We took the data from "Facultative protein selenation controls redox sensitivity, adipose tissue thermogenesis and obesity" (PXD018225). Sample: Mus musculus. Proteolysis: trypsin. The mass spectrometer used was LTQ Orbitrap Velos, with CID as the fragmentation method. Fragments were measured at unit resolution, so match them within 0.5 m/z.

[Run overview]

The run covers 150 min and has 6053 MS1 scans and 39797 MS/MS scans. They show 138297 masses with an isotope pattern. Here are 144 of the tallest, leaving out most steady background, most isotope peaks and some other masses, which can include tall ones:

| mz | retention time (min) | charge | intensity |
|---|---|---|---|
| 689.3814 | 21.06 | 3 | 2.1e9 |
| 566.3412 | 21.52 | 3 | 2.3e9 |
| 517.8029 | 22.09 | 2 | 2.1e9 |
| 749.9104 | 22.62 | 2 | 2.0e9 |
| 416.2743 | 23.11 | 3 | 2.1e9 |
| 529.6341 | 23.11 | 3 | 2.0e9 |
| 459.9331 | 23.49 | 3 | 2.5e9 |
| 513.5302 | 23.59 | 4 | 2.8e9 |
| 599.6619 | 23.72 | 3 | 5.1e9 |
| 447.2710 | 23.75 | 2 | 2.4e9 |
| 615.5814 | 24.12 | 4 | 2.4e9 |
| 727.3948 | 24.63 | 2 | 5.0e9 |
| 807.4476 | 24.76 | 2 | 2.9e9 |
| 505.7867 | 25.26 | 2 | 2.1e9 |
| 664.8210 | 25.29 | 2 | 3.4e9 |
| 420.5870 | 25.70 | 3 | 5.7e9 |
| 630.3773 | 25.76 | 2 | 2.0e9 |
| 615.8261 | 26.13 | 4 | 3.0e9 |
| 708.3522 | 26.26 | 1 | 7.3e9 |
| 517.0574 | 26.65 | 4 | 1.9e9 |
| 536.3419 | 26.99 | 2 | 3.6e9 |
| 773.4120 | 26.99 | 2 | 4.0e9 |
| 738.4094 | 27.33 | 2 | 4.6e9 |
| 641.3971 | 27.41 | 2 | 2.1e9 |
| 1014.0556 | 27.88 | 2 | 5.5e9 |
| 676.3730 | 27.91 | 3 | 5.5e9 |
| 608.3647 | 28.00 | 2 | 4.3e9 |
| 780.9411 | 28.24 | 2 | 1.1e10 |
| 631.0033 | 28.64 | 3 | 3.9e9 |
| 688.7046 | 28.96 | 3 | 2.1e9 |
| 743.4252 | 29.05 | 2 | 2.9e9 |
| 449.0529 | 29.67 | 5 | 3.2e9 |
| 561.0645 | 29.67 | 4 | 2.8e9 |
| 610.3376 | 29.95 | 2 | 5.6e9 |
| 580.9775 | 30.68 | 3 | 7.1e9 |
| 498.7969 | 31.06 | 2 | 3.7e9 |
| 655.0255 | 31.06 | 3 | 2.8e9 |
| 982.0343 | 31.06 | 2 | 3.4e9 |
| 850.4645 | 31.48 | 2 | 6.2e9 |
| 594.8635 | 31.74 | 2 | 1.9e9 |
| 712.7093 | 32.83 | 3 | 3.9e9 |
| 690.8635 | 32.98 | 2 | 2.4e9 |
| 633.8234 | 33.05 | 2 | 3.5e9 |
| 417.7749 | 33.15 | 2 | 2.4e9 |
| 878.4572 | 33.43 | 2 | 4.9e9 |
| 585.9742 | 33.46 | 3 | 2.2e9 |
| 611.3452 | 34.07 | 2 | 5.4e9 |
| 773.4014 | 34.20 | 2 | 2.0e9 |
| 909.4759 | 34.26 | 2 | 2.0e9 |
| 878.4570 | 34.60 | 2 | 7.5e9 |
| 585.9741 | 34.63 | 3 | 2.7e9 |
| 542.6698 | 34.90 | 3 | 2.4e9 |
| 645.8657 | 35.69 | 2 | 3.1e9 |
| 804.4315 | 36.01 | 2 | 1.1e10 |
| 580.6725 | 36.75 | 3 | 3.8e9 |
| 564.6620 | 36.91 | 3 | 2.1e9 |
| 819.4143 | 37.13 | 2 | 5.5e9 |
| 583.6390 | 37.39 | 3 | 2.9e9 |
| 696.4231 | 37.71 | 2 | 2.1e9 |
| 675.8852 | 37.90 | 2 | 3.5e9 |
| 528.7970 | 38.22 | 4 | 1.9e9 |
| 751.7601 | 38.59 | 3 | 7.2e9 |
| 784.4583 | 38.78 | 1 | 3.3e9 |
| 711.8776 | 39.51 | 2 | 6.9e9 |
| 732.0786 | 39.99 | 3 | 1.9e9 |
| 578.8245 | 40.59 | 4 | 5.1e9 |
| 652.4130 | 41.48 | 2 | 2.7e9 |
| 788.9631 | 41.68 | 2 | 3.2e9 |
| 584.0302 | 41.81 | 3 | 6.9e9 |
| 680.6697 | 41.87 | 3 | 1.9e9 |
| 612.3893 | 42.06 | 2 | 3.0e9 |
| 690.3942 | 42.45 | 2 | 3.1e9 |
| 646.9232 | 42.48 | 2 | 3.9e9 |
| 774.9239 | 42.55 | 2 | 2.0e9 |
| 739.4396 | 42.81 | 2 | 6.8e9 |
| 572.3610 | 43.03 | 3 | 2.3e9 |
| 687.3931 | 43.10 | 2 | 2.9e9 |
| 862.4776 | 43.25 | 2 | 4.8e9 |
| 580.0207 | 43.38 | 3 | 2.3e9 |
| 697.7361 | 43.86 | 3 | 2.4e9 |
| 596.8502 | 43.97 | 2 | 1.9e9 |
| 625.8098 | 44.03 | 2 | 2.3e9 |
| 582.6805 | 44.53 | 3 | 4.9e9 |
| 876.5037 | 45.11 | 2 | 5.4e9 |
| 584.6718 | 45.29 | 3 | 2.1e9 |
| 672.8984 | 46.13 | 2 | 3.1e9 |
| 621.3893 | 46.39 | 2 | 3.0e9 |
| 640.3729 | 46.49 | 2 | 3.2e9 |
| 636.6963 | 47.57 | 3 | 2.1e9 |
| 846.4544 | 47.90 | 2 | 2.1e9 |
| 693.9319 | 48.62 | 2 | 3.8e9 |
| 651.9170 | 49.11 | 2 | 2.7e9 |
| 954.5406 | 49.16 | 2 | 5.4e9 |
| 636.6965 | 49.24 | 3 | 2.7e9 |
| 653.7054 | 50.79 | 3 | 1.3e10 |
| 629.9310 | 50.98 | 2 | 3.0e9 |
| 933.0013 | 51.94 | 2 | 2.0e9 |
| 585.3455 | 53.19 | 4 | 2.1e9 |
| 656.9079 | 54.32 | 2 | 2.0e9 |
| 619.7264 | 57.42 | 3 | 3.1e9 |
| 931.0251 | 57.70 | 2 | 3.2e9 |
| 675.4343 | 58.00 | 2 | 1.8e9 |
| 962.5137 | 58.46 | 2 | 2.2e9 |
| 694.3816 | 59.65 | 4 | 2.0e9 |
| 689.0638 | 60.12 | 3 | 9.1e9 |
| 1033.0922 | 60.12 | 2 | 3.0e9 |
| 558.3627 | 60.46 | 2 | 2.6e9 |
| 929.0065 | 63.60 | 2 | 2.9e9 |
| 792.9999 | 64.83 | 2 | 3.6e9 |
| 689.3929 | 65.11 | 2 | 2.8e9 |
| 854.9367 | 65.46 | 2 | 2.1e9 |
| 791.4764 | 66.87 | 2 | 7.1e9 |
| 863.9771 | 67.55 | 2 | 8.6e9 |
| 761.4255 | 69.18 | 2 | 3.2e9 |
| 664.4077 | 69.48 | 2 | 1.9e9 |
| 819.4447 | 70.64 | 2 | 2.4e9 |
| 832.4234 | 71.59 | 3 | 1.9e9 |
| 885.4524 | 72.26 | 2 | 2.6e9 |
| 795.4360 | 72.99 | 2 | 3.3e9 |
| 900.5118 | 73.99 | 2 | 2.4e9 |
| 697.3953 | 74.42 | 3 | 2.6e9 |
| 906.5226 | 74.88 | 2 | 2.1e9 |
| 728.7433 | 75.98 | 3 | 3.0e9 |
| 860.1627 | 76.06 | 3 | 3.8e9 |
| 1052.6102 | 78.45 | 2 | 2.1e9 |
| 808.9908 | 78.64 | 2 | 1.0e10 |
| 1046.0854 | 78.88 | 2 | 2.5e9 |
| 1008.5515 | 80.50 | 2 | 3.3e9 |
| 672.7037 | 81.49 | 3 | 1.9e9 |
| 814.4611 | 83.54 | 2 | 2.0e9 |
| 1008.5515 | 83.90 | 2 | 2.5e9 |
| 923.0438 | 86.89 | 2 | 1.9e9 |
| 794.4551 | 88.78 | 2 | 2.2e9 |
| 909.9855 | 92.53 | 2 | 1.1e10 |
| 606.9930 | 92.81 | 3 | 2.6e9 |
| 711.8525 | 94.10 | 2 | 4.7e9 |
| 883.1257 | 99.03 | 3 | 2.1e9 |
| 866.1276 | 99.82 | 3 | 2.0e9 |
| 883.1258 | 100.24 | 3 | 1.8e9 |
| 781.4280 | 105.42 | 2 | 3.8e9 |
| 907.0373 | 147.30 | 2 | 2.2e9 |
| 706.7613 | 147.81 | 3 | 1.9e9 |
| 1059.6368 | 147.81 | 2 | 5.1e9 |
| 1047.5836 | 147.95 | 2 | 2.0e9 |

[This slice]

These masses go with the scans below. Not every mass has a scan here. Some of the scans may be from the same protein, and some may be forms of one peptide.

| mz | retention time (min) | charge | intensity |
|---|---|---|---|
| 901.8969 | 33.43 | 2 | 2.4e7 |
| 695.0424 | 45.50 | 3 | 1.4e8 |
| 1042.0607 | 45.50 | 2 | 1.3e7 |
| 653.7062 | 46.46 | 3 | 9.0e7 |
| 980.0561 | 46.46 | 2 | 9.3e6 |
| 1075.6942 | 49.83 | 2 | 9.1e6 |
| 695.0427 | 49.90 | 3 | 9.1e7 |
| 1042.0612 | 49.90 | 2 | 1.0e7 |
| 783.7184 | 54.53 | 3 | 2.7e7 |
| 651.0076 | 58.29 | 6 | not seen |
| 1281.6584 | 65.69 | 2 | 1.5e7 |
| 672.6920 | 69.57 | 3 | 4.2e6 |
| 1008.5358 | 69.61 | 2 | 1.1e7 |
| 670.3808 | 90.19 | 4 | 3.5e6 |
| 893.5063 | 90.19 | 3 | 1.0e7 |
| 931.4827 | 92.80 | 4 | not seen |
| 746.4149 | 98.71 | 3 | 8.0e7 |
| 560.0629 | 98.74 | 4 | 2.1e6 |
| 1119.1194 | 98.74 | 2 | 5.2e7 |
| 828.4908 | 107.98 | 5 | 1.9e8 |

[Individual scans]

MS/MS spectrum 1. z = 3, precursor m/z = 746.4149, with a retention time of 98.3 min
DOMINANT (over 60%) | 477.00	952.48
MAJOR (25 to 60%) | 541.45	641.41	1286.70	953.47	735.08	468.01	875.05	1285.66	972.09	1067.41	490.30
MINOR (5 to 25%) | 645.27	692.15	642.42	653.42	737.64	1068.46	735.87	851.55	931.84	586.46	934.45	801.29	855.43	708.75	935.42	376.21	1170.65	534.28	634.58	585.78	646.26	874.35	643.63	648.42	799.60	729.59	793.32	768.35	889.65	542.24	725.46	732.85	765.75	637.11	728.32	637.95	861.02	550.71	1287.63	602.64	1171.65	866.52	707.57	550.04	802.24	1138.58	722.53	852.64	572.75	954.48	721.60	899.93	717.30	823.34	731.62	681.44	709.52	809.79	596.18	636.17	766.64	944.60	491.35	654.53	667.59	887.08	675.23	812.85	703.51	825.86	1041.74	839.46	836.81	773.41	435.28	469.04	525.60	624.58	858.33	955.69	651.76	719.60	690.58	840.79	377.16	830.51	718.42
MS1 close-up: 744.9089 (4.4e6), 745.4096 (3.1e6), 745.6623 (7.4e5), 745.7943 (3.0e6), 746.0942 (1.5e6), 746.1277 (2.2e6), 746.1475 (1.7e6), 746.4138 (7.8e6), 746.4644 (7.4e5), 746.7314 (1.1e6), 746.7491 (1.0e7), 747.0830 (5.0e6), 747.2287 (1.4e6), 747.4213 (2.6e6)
Candidate peptides:
#1 [+229.1629]-QGLLPLTFADPSDYNK[+229.1629]: 0.99
Explained peaks: 376.21 y1; 490.30 y2; 653.42 y3; 768.35 y4; 855.43 y5; 952.48 y6; 1067.41 y7; 534.28 y7 2+; 1138.58 y8; 1285.66 y9; 641.41 b4; 851.55 b6; 1170.65 b9; 585.78 b9 2+; 692.15 b11 2+; 934.45 y6-H2O; 541.45 b8-H2O 2+; 477.00 y6 2+ or b7 2+; 491.35 y2 isotope; 642.42 b4 isotope; 654.53 y3 isotope; 852.64 b6 isotope; 953.47 y6 isotope; 1068.46 y7 isotope; 1171.65 b9 isotope

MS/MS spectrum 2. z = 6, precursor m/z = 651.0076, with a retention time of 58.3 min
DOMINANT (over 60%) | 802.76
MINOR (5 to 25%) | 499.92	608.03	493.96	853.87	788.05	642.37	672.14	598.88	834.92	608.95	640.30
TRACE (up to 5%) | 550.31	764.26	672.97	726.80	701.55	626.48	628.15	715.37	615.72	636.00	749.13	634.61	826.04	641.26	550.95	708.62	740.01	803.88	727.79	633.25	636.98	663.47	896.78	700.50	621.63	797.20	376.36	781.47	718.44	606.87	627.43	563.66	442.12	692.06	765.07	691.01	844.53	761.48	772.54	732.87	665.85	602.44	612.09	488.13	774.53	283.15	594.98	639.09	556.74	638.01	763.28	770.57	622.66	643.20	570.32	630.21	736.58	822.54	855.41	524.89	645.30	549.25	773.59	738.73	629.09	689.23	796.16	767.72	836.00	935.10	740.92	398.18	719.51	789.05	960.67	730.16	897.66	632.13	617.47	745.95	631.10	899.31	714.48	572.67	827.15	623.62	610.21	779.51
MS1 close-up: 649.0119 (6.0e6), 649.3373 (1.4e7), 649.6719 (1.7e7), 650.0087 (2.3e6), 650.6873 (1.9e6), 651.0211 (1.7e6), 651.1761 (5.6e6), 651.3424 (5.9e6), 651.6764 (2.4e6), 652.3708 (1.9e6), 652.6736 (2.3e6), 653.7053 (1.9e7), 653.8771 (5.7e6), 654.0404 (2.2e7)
Candidate peptides:
#1 [+229.1629]-FK[+229.1629]LEAPDADELPRSDFDPGQDTYQHPPK[+229.1629]: 0.85
Explained peaks: 376.36 y1; 499.92 y6 2+; 608.03 y8 2+; 788.05 b10 2+; 802.76 b17 3+; 853.87 b19 3+

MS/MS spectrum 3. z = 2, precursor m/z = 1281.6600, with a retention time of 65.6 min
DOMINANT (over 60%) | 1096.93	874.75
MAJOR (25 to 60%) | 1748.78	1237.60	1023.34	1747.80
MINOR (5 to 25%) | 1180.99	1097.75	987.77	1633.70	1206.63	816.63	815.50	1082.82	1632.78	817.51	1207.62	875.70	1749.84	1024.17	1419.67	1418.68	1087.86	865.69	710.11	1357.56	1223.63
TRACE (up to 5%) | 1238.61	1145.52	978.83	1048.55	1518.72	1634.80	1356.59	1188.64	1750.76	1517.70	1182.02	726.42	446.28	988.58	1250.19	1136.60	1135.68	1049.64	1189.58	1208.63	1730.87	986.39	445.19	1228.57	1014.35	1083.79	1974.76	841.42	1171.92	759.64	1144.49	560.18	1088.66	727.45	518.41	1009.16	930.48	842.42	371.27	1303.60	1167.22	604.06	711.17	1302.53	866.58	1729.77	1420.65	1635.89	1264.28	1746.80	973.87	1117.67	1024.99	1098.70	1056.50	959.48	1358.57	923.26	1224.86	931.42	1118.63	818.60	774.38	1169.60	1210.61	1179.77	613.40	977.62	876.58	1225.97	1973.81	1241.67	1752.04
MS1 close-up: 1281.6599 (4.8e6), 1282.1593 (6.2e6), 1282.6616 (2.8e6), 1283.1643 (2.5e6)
Candidate peptides:
#1 [+229.1629]-TDK[+229.1629]SSASAPDVDDPEAFPALA: 0.99
Explained peaks: 815.50 y8; 1356.59 y13; 446.28 b2; 1048.55 b6; 1135.68 b7; 1206.63 b8; 1418.68 b10; 1517.70 b11; 1632.78 b12; 1747.80 b13; 874.75 b13 2+; 987.77 b15 2+; 1023.34 b16 2+; 1096.93 b17 2+; 1180.99 b19 2+; 1237.60 b20 2+; 1188.64 b8-H2O; 1730.87 b13-NH3; 1049.64 b6 isotope; 1207.62 b8 isotope; 1419.67 b10 isotope; 1518.72 b11 isotope

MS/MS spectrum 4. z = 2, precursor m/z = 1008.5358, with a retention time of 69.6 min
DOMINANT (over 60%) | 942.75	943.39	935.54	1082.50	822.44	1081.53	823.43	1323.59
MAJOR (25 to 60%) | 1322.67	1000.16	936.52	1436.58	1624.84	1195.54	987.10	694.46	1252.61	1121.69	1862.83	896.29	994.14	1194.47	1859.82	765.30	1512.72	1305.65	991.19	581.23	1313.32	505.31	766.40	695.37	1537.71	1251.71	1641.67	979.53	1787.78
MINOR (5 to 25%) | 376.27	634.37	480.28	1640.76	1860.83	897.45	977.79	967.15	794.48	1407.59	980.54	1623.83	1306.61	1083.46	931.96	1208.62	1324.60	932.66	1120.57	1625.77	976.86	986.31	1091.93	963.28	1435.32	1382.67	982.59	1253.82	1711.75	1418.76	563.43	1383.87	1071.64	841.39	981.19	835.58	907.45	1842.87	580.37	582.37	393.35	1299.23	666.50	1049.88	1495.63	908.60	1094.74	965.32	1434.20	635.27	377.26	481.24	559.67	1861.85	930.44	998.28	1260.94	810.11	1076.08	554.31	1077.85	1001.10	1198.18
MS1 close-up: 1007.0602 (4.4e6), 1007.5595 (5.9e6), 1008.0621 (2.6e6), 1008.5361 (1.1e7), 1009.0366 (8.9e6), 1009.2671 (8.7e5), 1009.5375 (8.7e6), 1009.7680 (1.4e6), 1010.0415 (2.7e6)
Candidate peptides:
#1 [+229.1629]-YSTIQIANMMEEK[+229.1629]: 0.98
Explained peaks: 376.27 y1; 505.31 y2; 634.37 y3; 765.30 y4; 896.29 y5; 1081.53 y7; 1194.47 y8; 1322.67 y9; 1623.83 y12; 393.35 b1; 480.28 b2; 581.23 b3; 694.46 b4; 822.44 b5; 935.54 b6; 1120.57 b8; 1251.71 b9; 1382.67 b10; 1640.76 b12; 1305.65 y9-NH3; 1418.76 y10-NH3; 794.48 a5; 582.37 b3 isotope; 635.27 y3 isotope; 897.45 y5 isotope; 936.52 b6 isotope; 1306.61 y9-NH3 isotope; 1323.59 y9 isotope; 1641.67 b12 isotope

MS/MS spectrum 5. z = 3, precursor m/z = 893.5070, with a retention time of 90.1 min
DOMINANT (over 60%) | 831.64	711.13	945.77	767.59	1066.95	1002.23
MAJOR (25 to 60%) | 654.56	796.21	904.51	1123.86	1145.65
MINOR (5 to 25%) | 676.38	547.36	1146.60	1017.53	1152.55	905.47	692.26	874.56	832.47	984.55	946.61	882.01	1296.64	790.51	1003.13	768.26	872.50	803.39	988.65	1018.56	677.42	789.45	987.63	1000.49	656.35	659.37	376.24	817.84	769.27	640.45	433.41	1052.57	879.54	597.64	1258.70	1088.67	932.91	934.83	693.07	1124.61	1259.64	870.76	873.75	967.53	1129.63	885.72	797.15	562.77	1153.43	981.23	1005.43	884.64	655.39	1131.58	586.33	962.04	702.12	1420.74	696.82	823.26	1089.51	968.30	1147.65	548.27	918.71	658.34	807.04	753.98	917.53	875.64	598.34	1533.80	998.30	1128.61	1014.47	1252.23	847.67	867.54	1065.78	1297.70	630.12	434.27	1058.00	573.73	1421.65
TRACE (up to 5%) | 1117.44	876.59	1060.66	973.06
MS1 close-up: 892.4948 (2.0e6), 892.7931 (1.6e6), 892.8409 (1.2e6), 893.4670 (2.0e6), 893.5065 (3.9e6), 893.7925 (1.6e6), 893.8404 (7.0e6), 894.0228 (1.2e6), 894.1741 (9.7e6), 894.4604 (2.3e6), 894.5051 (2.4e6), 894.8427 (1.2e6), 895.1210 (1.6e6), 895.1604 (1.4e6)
Candidate peptides:
#1 [+229.1629]-GHLDNISNNLLIGAIN[+0.9840]IENGK[+229.1629]: 0.95
Explained peaks: 376.24 y1; 433.41 y2; 547.36 y3; 676.38 y4; 789.45 y5; 904.51 y6; 1017.53 y7; 1088.67 y8; 1145.65 y9; 1258.70 y10; 630.12 y10 2+; 879.54 b6; 654.56 b10 2+; 1420.74 b11; 711.13 b11 2+; 1533.80 b12; 767.59 b12 2+; 796.21 b13 2+; 831.64 b14 2+; 945.77 b16 2+; 1002.23 b17 2+; 1066.95 b18 2+; 1123.86 b19 2+; 1152.55 b20 2+; 658.34 y4-H2O; 659.37 y4-NH3; 1000.49 y7-NH3; 1052.57 a8; 548.27 y3 isotope; 677.42 y4 isotope; 905.47 y6 isotope; 1018.56 y7 isotope; 1089.51 y8 isotope; 1146.60 y9 isotope; 1259.64 y10 isotope; 1421.65 b11 isotope

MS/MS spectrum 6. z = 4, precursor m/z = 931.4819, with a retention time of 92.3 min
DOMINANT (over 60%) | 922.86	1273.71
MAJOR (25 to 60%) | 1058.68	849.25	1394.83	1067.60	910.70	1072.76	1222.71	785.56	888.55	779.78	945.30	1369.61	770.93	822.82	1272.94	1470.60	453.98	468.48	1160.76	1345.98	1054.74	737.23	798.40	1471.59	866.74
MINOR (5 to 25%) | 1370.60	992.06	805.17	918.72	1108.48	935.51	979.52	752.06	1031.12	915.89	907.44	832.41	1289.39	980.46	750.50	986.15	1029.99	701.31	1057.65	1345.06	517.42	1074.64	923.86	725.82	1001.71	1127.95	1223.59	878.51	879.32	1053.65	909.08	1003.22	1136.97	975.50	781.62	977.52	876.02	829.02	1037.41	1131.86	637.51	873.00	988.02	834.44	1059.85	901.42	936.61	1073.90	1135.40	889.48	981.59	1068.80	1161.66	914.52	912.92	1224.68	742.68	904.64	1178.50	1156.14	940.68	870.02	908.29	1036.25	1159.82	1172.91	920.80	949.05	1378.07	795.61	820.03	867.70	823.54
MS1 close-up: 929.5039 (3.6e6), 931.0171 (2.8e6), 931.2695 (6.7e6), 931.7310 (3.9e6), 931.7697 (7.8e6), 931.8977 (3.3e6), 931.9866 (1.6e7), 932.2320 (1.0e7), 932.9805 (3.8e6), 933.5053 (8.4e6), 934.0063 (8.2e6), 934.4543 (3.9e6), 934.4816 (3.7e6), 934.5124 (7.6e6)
Candidate peptides:
#1 C[+125.0477]VIK[+229.1629]HPNGTQETILLNHTFNETQIEWFR: 0.99
Explained peaks: 750.50 y5; 878.51 y6; 979.52 y7; 1108.48 y8; 1222.71 y9; 1369.61 y10; 1470.60 y11; 1031.12 y16 2+; 1289.39 y21 2+; 1394.83 y23 2+; 798.40 b4; 935.51 b5; 468.48 b5 2+; 888.55 b13 2+; 945.30 b14 2+; 1001.71 b15 2+; 1058.68 b16 2+; 785.56 b18 3+; 1072.76 b25 3+ or y17-H2O 2+; 936.61 b5 isotope; 1223.59 y9 isotope; 1370.60 y10 isotope; 1471.59 y11 isotope

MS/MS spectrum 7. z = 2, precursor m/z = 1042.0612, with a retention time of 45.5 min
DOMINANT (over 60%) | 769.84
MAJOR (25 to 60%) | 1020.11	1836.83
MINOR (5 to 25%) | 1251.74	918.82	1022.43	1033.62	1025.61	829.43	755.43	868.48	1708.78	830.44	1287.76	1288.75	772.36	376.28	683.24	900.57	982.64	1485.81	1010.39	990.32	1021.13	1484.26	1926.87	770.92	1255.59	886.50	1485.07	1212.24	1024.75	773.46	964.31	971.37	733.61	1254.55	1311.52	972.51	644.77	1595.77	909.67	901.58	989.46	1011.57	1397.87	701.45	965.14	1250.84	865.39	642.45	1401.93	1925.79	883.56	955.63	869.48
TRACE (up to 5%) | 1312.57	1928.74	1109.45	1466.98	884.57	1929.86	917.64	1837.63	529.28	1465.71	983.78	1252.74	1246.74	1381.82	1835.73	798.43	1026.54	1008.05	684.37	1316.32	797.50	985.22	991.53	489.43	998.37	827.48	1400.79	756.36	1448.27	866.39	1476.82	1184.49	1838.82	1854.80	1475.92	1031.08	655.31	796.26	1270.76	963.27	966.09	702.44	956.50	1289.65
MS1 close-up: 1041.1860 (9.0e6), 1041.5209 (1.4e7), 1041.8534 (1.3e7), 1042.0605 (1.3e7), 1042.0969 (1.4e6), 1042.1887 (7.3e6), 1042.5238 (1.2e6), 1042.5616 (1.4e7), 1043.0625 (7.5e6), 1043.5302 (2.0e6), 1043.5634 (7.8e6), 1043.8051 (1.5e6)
Candidate peptides:
#1 [+229.1629]-C[+125.0477]TTDHISAAGPWLK[+229.1629]: 0.90
Explained peaks: 376.28 y1; 489.43 y2; 772.36 y4; 829.43 y5; 900.57 y6; 1025.61 b6; 1254.55 b9; 1311.52 b10; 755.43 y4-NH3; 883.56 y6-NH3; 642.45 b3-H2O; 756.36 y4-NH3 isotope; 901.58 y6 isotope; 1026.54 b6 isotope; 1312.57 b10 isotope

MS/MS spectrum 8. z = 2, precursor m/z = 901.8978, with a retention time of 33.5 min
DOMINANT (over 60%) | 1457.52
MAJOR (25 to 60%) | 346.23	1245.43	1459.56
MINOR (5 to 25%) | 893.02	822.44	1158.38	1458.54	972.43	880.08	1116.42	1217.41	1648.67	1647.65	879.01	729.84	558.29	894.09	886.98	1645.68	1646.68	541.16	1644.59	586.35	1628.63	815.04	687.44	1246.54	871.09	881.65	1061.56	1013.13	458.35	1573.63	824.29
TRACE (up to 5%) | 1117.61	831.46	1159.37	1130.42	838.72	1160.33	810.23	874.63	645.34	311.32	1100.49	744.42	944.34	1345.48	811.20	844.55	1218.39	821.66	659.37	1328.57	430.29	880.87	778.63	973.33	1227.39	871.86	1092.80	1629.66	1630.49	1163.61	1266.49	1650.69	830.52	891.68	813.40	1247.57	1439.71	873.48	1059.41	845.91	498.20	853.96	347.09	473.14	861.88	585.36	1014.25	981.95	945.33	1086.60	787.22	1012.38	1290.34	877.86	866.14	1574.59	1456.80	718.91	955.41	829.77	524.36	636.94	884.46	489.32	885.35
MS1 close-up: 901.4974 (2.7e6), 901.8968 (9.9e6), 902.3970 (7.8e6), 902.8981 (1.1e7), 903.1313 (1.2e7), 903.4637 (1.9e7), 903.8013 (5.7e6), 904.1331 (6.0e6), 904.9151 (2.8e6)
Candidate peptides:
#1 [+229.1629]-C[+125.0477]QTGC[+125.0477]WSPDGNR: 0.99
Explained peaks: 346.23 y3; 645.34 y6; 831.46 y7; 1059.41 y8; 1116.42 y9; 1217.41 y10; 1345.48 y11; 458.35 b1; 586.35 b2; 687.44 b3; 744.42 b4; 972.43 b5; 1158.38 b6; 1245.43 b7; 1457.52 b9; 1628.63 b11; 541.16 y5-NH3; 813.40 y7-H2O; 1328.57 y11-NH3; 955.41 b5-NH3; 1227.39 b7-H2O; 1439.71 b9-H2O; 430.29 a1; 659.37 a3; 944.34 a5; 558.29 y5 or a2; 893.02 precursor-H2O 2+; 973.33 b5 isotope; 1117.61 y9 isotope; 1159.37 b6 isotope; 1218.39 y10 isotope; 1246.54 b7 isotope; 1458.54 b9 isotope; 1629.66 b11 isotope

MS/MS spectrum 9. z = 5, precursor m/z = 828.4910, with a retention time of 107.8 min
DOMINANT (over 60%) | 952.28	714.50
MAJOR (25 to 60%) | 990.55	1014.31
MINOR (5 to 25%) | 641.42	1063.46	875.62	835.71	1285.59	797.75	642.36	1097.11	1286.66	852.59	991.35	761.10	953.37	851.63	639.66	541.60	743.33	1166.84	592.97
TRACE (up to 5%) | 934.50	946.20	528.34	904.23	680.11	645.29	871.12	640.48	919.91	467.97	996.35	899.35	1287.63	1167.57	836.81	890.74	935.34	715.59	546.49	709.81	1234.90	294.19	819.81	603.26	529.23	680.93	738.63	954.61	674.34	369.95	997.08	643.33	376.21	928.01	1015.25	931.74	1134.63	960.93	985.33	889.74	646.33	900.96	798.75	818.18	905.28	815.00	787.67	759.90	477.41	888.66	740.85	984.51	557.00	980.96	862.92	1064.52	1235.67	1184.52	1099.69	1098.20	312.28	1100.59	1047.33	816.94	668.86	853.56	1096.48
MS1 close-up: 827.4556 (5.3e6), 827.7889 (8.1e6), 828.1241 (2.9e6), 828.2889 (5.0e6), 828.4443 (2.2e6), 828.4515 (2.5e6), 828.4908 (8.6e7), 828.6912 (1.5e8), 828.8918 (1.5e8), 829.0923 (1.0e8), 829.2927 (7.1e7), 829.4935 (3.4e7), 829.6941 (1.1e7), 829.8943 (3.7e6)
Candidate peptides:
#1 [+229.1629]-QGLLPLTFADPSDYNK[+229.1629]IHPVDK[+229.1629]LTIQGLK[+229.1629]: 0.99
Explained peaks: 546.49 y3; 680.11 y8 2+; 835.71 y11 2+; 904.23 y12 2+; 797.75 y15 3+; 852.59 y16 3+; 990.55 y20 3+; 1014.31 y21 3+; 1097.11 y23 3+; 641.42 b4; 851.63 b6; 1285.59 b10; 934.50 b7-H2O; 952.28 y19 3+ or b7; 642.36 b4 isotope; 935.34 b7-H2O isotope; 1286.66 b10 isotope

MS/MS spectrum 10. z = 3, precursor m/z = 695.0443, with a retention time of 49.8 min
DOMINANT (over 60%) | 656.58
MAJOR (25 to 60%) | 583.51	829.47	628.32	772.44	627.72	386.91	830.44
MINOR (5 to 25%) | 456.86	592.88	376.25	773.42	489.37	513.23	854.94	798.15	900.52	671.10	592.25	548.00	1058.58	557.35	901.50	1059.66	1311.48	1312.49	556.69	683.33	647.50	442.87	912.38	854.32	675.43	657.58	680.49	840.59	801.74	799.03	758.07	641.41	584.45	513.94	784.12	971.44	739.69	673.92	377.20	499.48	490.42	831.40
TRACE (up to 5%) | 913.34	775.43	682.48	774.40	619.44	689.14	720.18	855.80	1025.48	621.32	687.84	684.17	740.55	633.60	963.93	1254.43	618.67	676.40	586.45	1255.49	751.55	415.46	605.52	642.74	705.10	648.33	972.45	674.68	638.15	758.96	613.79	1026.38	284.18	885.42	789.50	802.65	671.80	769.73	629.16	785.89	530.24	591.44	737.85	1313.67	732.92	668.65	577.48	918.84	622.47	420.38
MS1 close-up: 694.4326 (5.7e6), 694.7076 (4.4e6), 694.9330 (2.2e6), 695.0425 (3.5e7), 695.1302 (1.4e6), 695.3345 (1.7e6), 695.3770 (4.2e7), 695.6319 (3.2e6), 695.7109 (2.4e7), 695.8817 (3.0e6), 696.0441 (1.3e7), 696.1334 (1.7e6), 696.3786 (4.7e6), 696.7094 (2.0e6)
Same neutral mass as scan 7, at another charge, but 4 min later. The peaks in common include scan 7's b6, b10, y1, y2, y4, y5 and y6.
Candidate peptides:
#1 [+229.1629]-C[+125.0477]TTDHISAAGPWLK[+229.1629]: 0.99
Explained peaks: 376.25 y1; 489.37 y2; 675.43 y3; 772.44 y4; 386.91 y4 2+; 829.47 y5; 900.52 y6; 1058.58 y8; 586.45 y9 2+; 775.43 b4; 912.38 b5; 456.86 b5 2+; 1025.48 b6; 513.23 b6 2+; 556.69 b7 2+; 592.25 b8 2+; 627.72 b9 2+; 1311.48 b10; 656.58 b10 2+; 798.15 b12 2+; 854.32 b13 2+; 548.00 b7-H2O 2+; 583.51 b8-H2O 2+; 647.50 b10-H2O 2+; 377.20 y1 isotope; 490.42 y2 isotope; 676.40 y3 isotope; 773.42 y4 isotope; 830.44 y5 isotope; 913.34 b5 isotope; 1026.38 b6 isotope; 1312.49 b10 isotope

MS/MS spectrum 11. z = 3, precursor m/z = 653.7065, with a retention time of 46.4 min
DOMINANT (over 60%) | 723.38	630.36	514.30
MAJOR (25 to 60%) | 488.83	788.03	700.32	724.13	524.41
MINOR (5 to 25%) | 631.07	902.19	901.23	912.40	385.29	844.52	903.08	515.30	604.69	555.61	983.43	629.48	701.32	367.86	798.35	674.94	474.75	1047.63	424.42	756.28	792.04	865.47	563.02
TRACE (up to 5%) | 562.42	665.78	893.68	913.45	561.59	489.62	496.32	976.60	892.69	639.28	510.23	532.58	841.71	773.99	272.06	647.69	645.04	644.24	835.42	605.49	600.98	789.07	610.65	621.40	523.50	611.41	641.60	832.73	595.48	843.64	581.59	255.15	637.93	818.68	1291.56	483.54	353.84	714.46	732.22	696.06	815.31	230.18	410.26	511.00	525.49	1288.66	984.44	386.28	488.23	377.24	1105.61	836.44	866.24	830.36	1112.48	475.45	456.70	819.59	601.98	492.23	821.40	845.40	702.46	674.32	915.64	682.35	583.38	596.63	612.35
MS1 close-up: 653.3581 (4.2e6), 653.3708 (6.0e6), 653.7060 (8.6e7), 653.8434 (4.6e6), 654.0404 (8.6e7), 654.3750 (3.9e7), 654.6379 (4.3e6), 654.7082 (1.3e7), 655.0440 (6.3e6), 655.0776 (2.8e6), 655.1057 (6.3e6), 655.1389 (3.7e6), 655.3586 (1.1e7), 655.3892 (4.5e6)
Candidate peptides:
#1 [+229.1629]-FK[+229.1629]LEAPDADELPR: 0.99
Explained peaks: 272.06 y2; 385.29 y3; 514.30 y4; 700.32 y6; 815.31 y7; 912.40 y8; 983.43 y9; 1112.48 y10; 792.04 y12 2+; 377.24 b1; 976.60 b4; 488.83 b4 2+; 1047.63 b5; 524.41 b5 2+; 630.36 b7 2+; 723.38 b9 2+; 788.03 b10 2+; 844.52 b11 2+; 255.15 y2-NH3; 496.32 y4-H2O; 604.69 y11-NH3 2+ or y11-H2O 2+; 386.28 y3 isotope; 515.30 y4 isotope; 701.32 y6 isotope; 913.45 y8 isotope; 984.44 y9 isotope

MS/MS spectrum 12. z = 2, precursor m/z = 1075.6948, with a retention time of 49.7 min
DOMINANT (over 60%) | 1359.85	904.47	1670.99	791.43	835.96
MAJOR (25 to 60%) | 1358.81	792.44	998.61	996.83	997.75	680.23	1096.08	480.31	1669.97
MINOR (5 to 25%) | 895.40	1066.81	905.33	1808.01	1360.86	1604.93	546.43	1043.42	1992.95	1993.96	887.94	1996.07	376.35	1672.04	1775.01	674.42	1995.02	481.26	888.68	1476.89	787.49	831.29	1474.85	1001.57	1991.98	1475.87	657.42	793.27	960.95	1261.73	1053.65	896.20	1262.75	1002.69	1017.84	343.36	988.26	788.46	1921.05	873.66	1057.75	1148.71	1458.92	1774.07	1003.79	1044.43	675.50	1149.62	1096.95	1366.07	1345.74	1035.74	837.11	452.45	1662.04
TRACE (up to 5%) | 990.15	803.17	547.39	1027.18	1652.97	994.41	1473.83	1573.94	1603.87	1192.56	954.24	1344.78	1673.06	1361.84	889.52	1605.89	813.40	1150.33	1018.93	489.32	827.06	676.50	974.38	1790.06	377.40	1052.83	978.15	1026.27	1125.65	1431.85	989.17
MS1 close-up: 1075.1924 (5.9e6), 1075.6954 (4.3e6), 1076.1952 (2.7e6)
Against scan 9, the neutral mass is about 1988.04 Da lighter. The peaks in common include scan 9's y3, y8 2+, y11 2+ and y12 2+.
Candidate peptides:
#1 [+229.1629]-IHPVDK[+229.1629]LTIQ[+0.9840]GLK[+229.1629]: 0.90
Explained peaks: 376.35 y1; 489.32 y2; 546.43 y3; 788.46 y5; 1359.85 y8; 680.23 y8 2+; 1474.85 y9; 1573.94 y10; 787.49 y10 2+; 1670.99 y11; 835.96 y11 2+; 1808.01 y12; 904.47 y12 2+; 343.36 b1; 480.31 b2; 791.43 b5; 1148.71 b6; 1261.73 b7; 1604.93 b10; 1662.04 b11; 1775.01 b12; 887.94 b12 2+; 657.42 y4-H2O; 1652.97 y11-H2O; 1790.06 y12-H2O; 1344.78 b8-H2O; 1345.74 b8-NH3; 1458.92 b9-NH3; 1066.81 precursor-H2O 2+; 377.40 y1 isotope; 547.39 y3 isotope; 792.44 b5 isotope; 1149.62 b6 isotope; 1262.75 b7 isotope; 1360.86 y8 isotope; 1605.89 b10 isotope; 1672.04 y11 isotope

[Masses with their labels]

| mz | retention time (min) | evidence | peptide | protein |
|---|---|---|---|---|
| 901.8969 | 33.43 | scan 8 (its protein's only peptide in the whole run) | [+229.1629]-C[+125.0477]QTGC[+125.0477]WSPDGNR | Aaas (rests on one peptide) |
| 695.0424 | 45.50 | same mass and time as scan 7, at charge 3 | [+229.1629]-C[+125.0477]TTDHISAAGPWLK[+229.1629] | Aco2 |
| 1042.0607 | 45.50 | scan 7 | [+229.1629]-C[+125.0477]TTDHISAAGPWLK[+229.1629] | Aco2 |
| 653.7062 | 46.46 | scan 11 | [+229.1629]-FK[+229.1629]LEAPDADELPR | Aco2 |
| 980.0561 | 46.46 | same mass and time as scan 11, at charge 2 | [+229.1629]-FK[+229.1629]LEAPDADELPR | Aco2 |
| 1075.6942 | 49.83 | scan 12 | [+229.1629]-IHPVDK[+229.1629]LTIQ[+0.9840]GLK[+229.1629] | Aco2 |
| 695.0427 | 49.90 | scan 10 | [+229.1629]-C[+125.0477]TTDHISAAGPWLK[+229.1629] | Aco2 |
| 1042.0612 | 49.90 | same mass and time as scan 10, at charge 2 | [+229.1629]-C[+125.0477]TTDHISAAGPWLK[+229.1629] | Aco2 |
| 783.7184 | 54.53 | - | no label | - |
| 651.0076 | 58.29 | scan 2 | [+229.1629]-FK[+229.1629]LEAPDADELPRSDFDPGQDTYQHPPK[+229.1629] | Aco2 |
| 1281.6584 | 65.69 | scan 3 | [+229.1629]-TDK[+229.1629]SSASAPDVDDPEAFPALA | Serbp1 |
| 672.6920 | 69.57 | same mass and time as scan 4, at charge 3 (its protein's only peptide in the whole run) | [+229.1629]-YSTIQIANMMEEK[+229.1629] | Ifi207 (rests on one peptide) |
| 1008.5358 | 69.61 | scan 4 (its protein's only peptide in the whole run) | [+229.1629]-YSTIQIANMMEEK[+229.1629] | Ifi207 (rests on one peptide) |
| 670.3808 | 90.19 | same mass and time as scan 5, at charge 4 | [+229.1629]-GHLDNISNNLLIGAIN[+0.9840]IENGK[+229.1629] | Aco2 |
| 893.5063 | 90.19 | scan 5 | [+229.1629]-GHLDNISNNLLIGAIN[+0.9840]IENGK[+229.1629] | Aco2 |
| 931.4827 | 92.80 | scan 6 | C[+125.0477]VIK[+229.1629]HPNGTQETILLNHTFNETQIEWFR | Aco2 |
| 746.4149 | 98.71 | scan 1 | [+229.1629]-QGLLPLTFADPSDYNK[+229.1629] | Aco2 |
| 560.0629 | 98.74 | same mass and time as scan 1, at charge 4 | [+229.1629]-QGLLPLTFADPSDYNK[+229.1629] | Aco2 |
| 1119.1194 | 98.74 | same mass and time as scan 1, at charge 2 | [+229.1629]-QGLLPLTFADPSDYNK[+229.1629] | Aco2 |
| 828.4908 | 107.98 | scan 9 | [+229.1629]-QGLLPLTFADPSDYNK[+229.1629]IHPVDK[+229.1629]LTIQGLK[+229.1629] | Aco2 |

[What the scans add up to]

- Scans 1, 2, 5, 6, 7, 9, 10, 11 and 12: 8 peptides of Aconitate hydratase, mitochondrial (Aco2, Q99KI0). These scans cover residues 522-549, 592-605, 608-628, 702-730 and 740-767 of its 780 residues.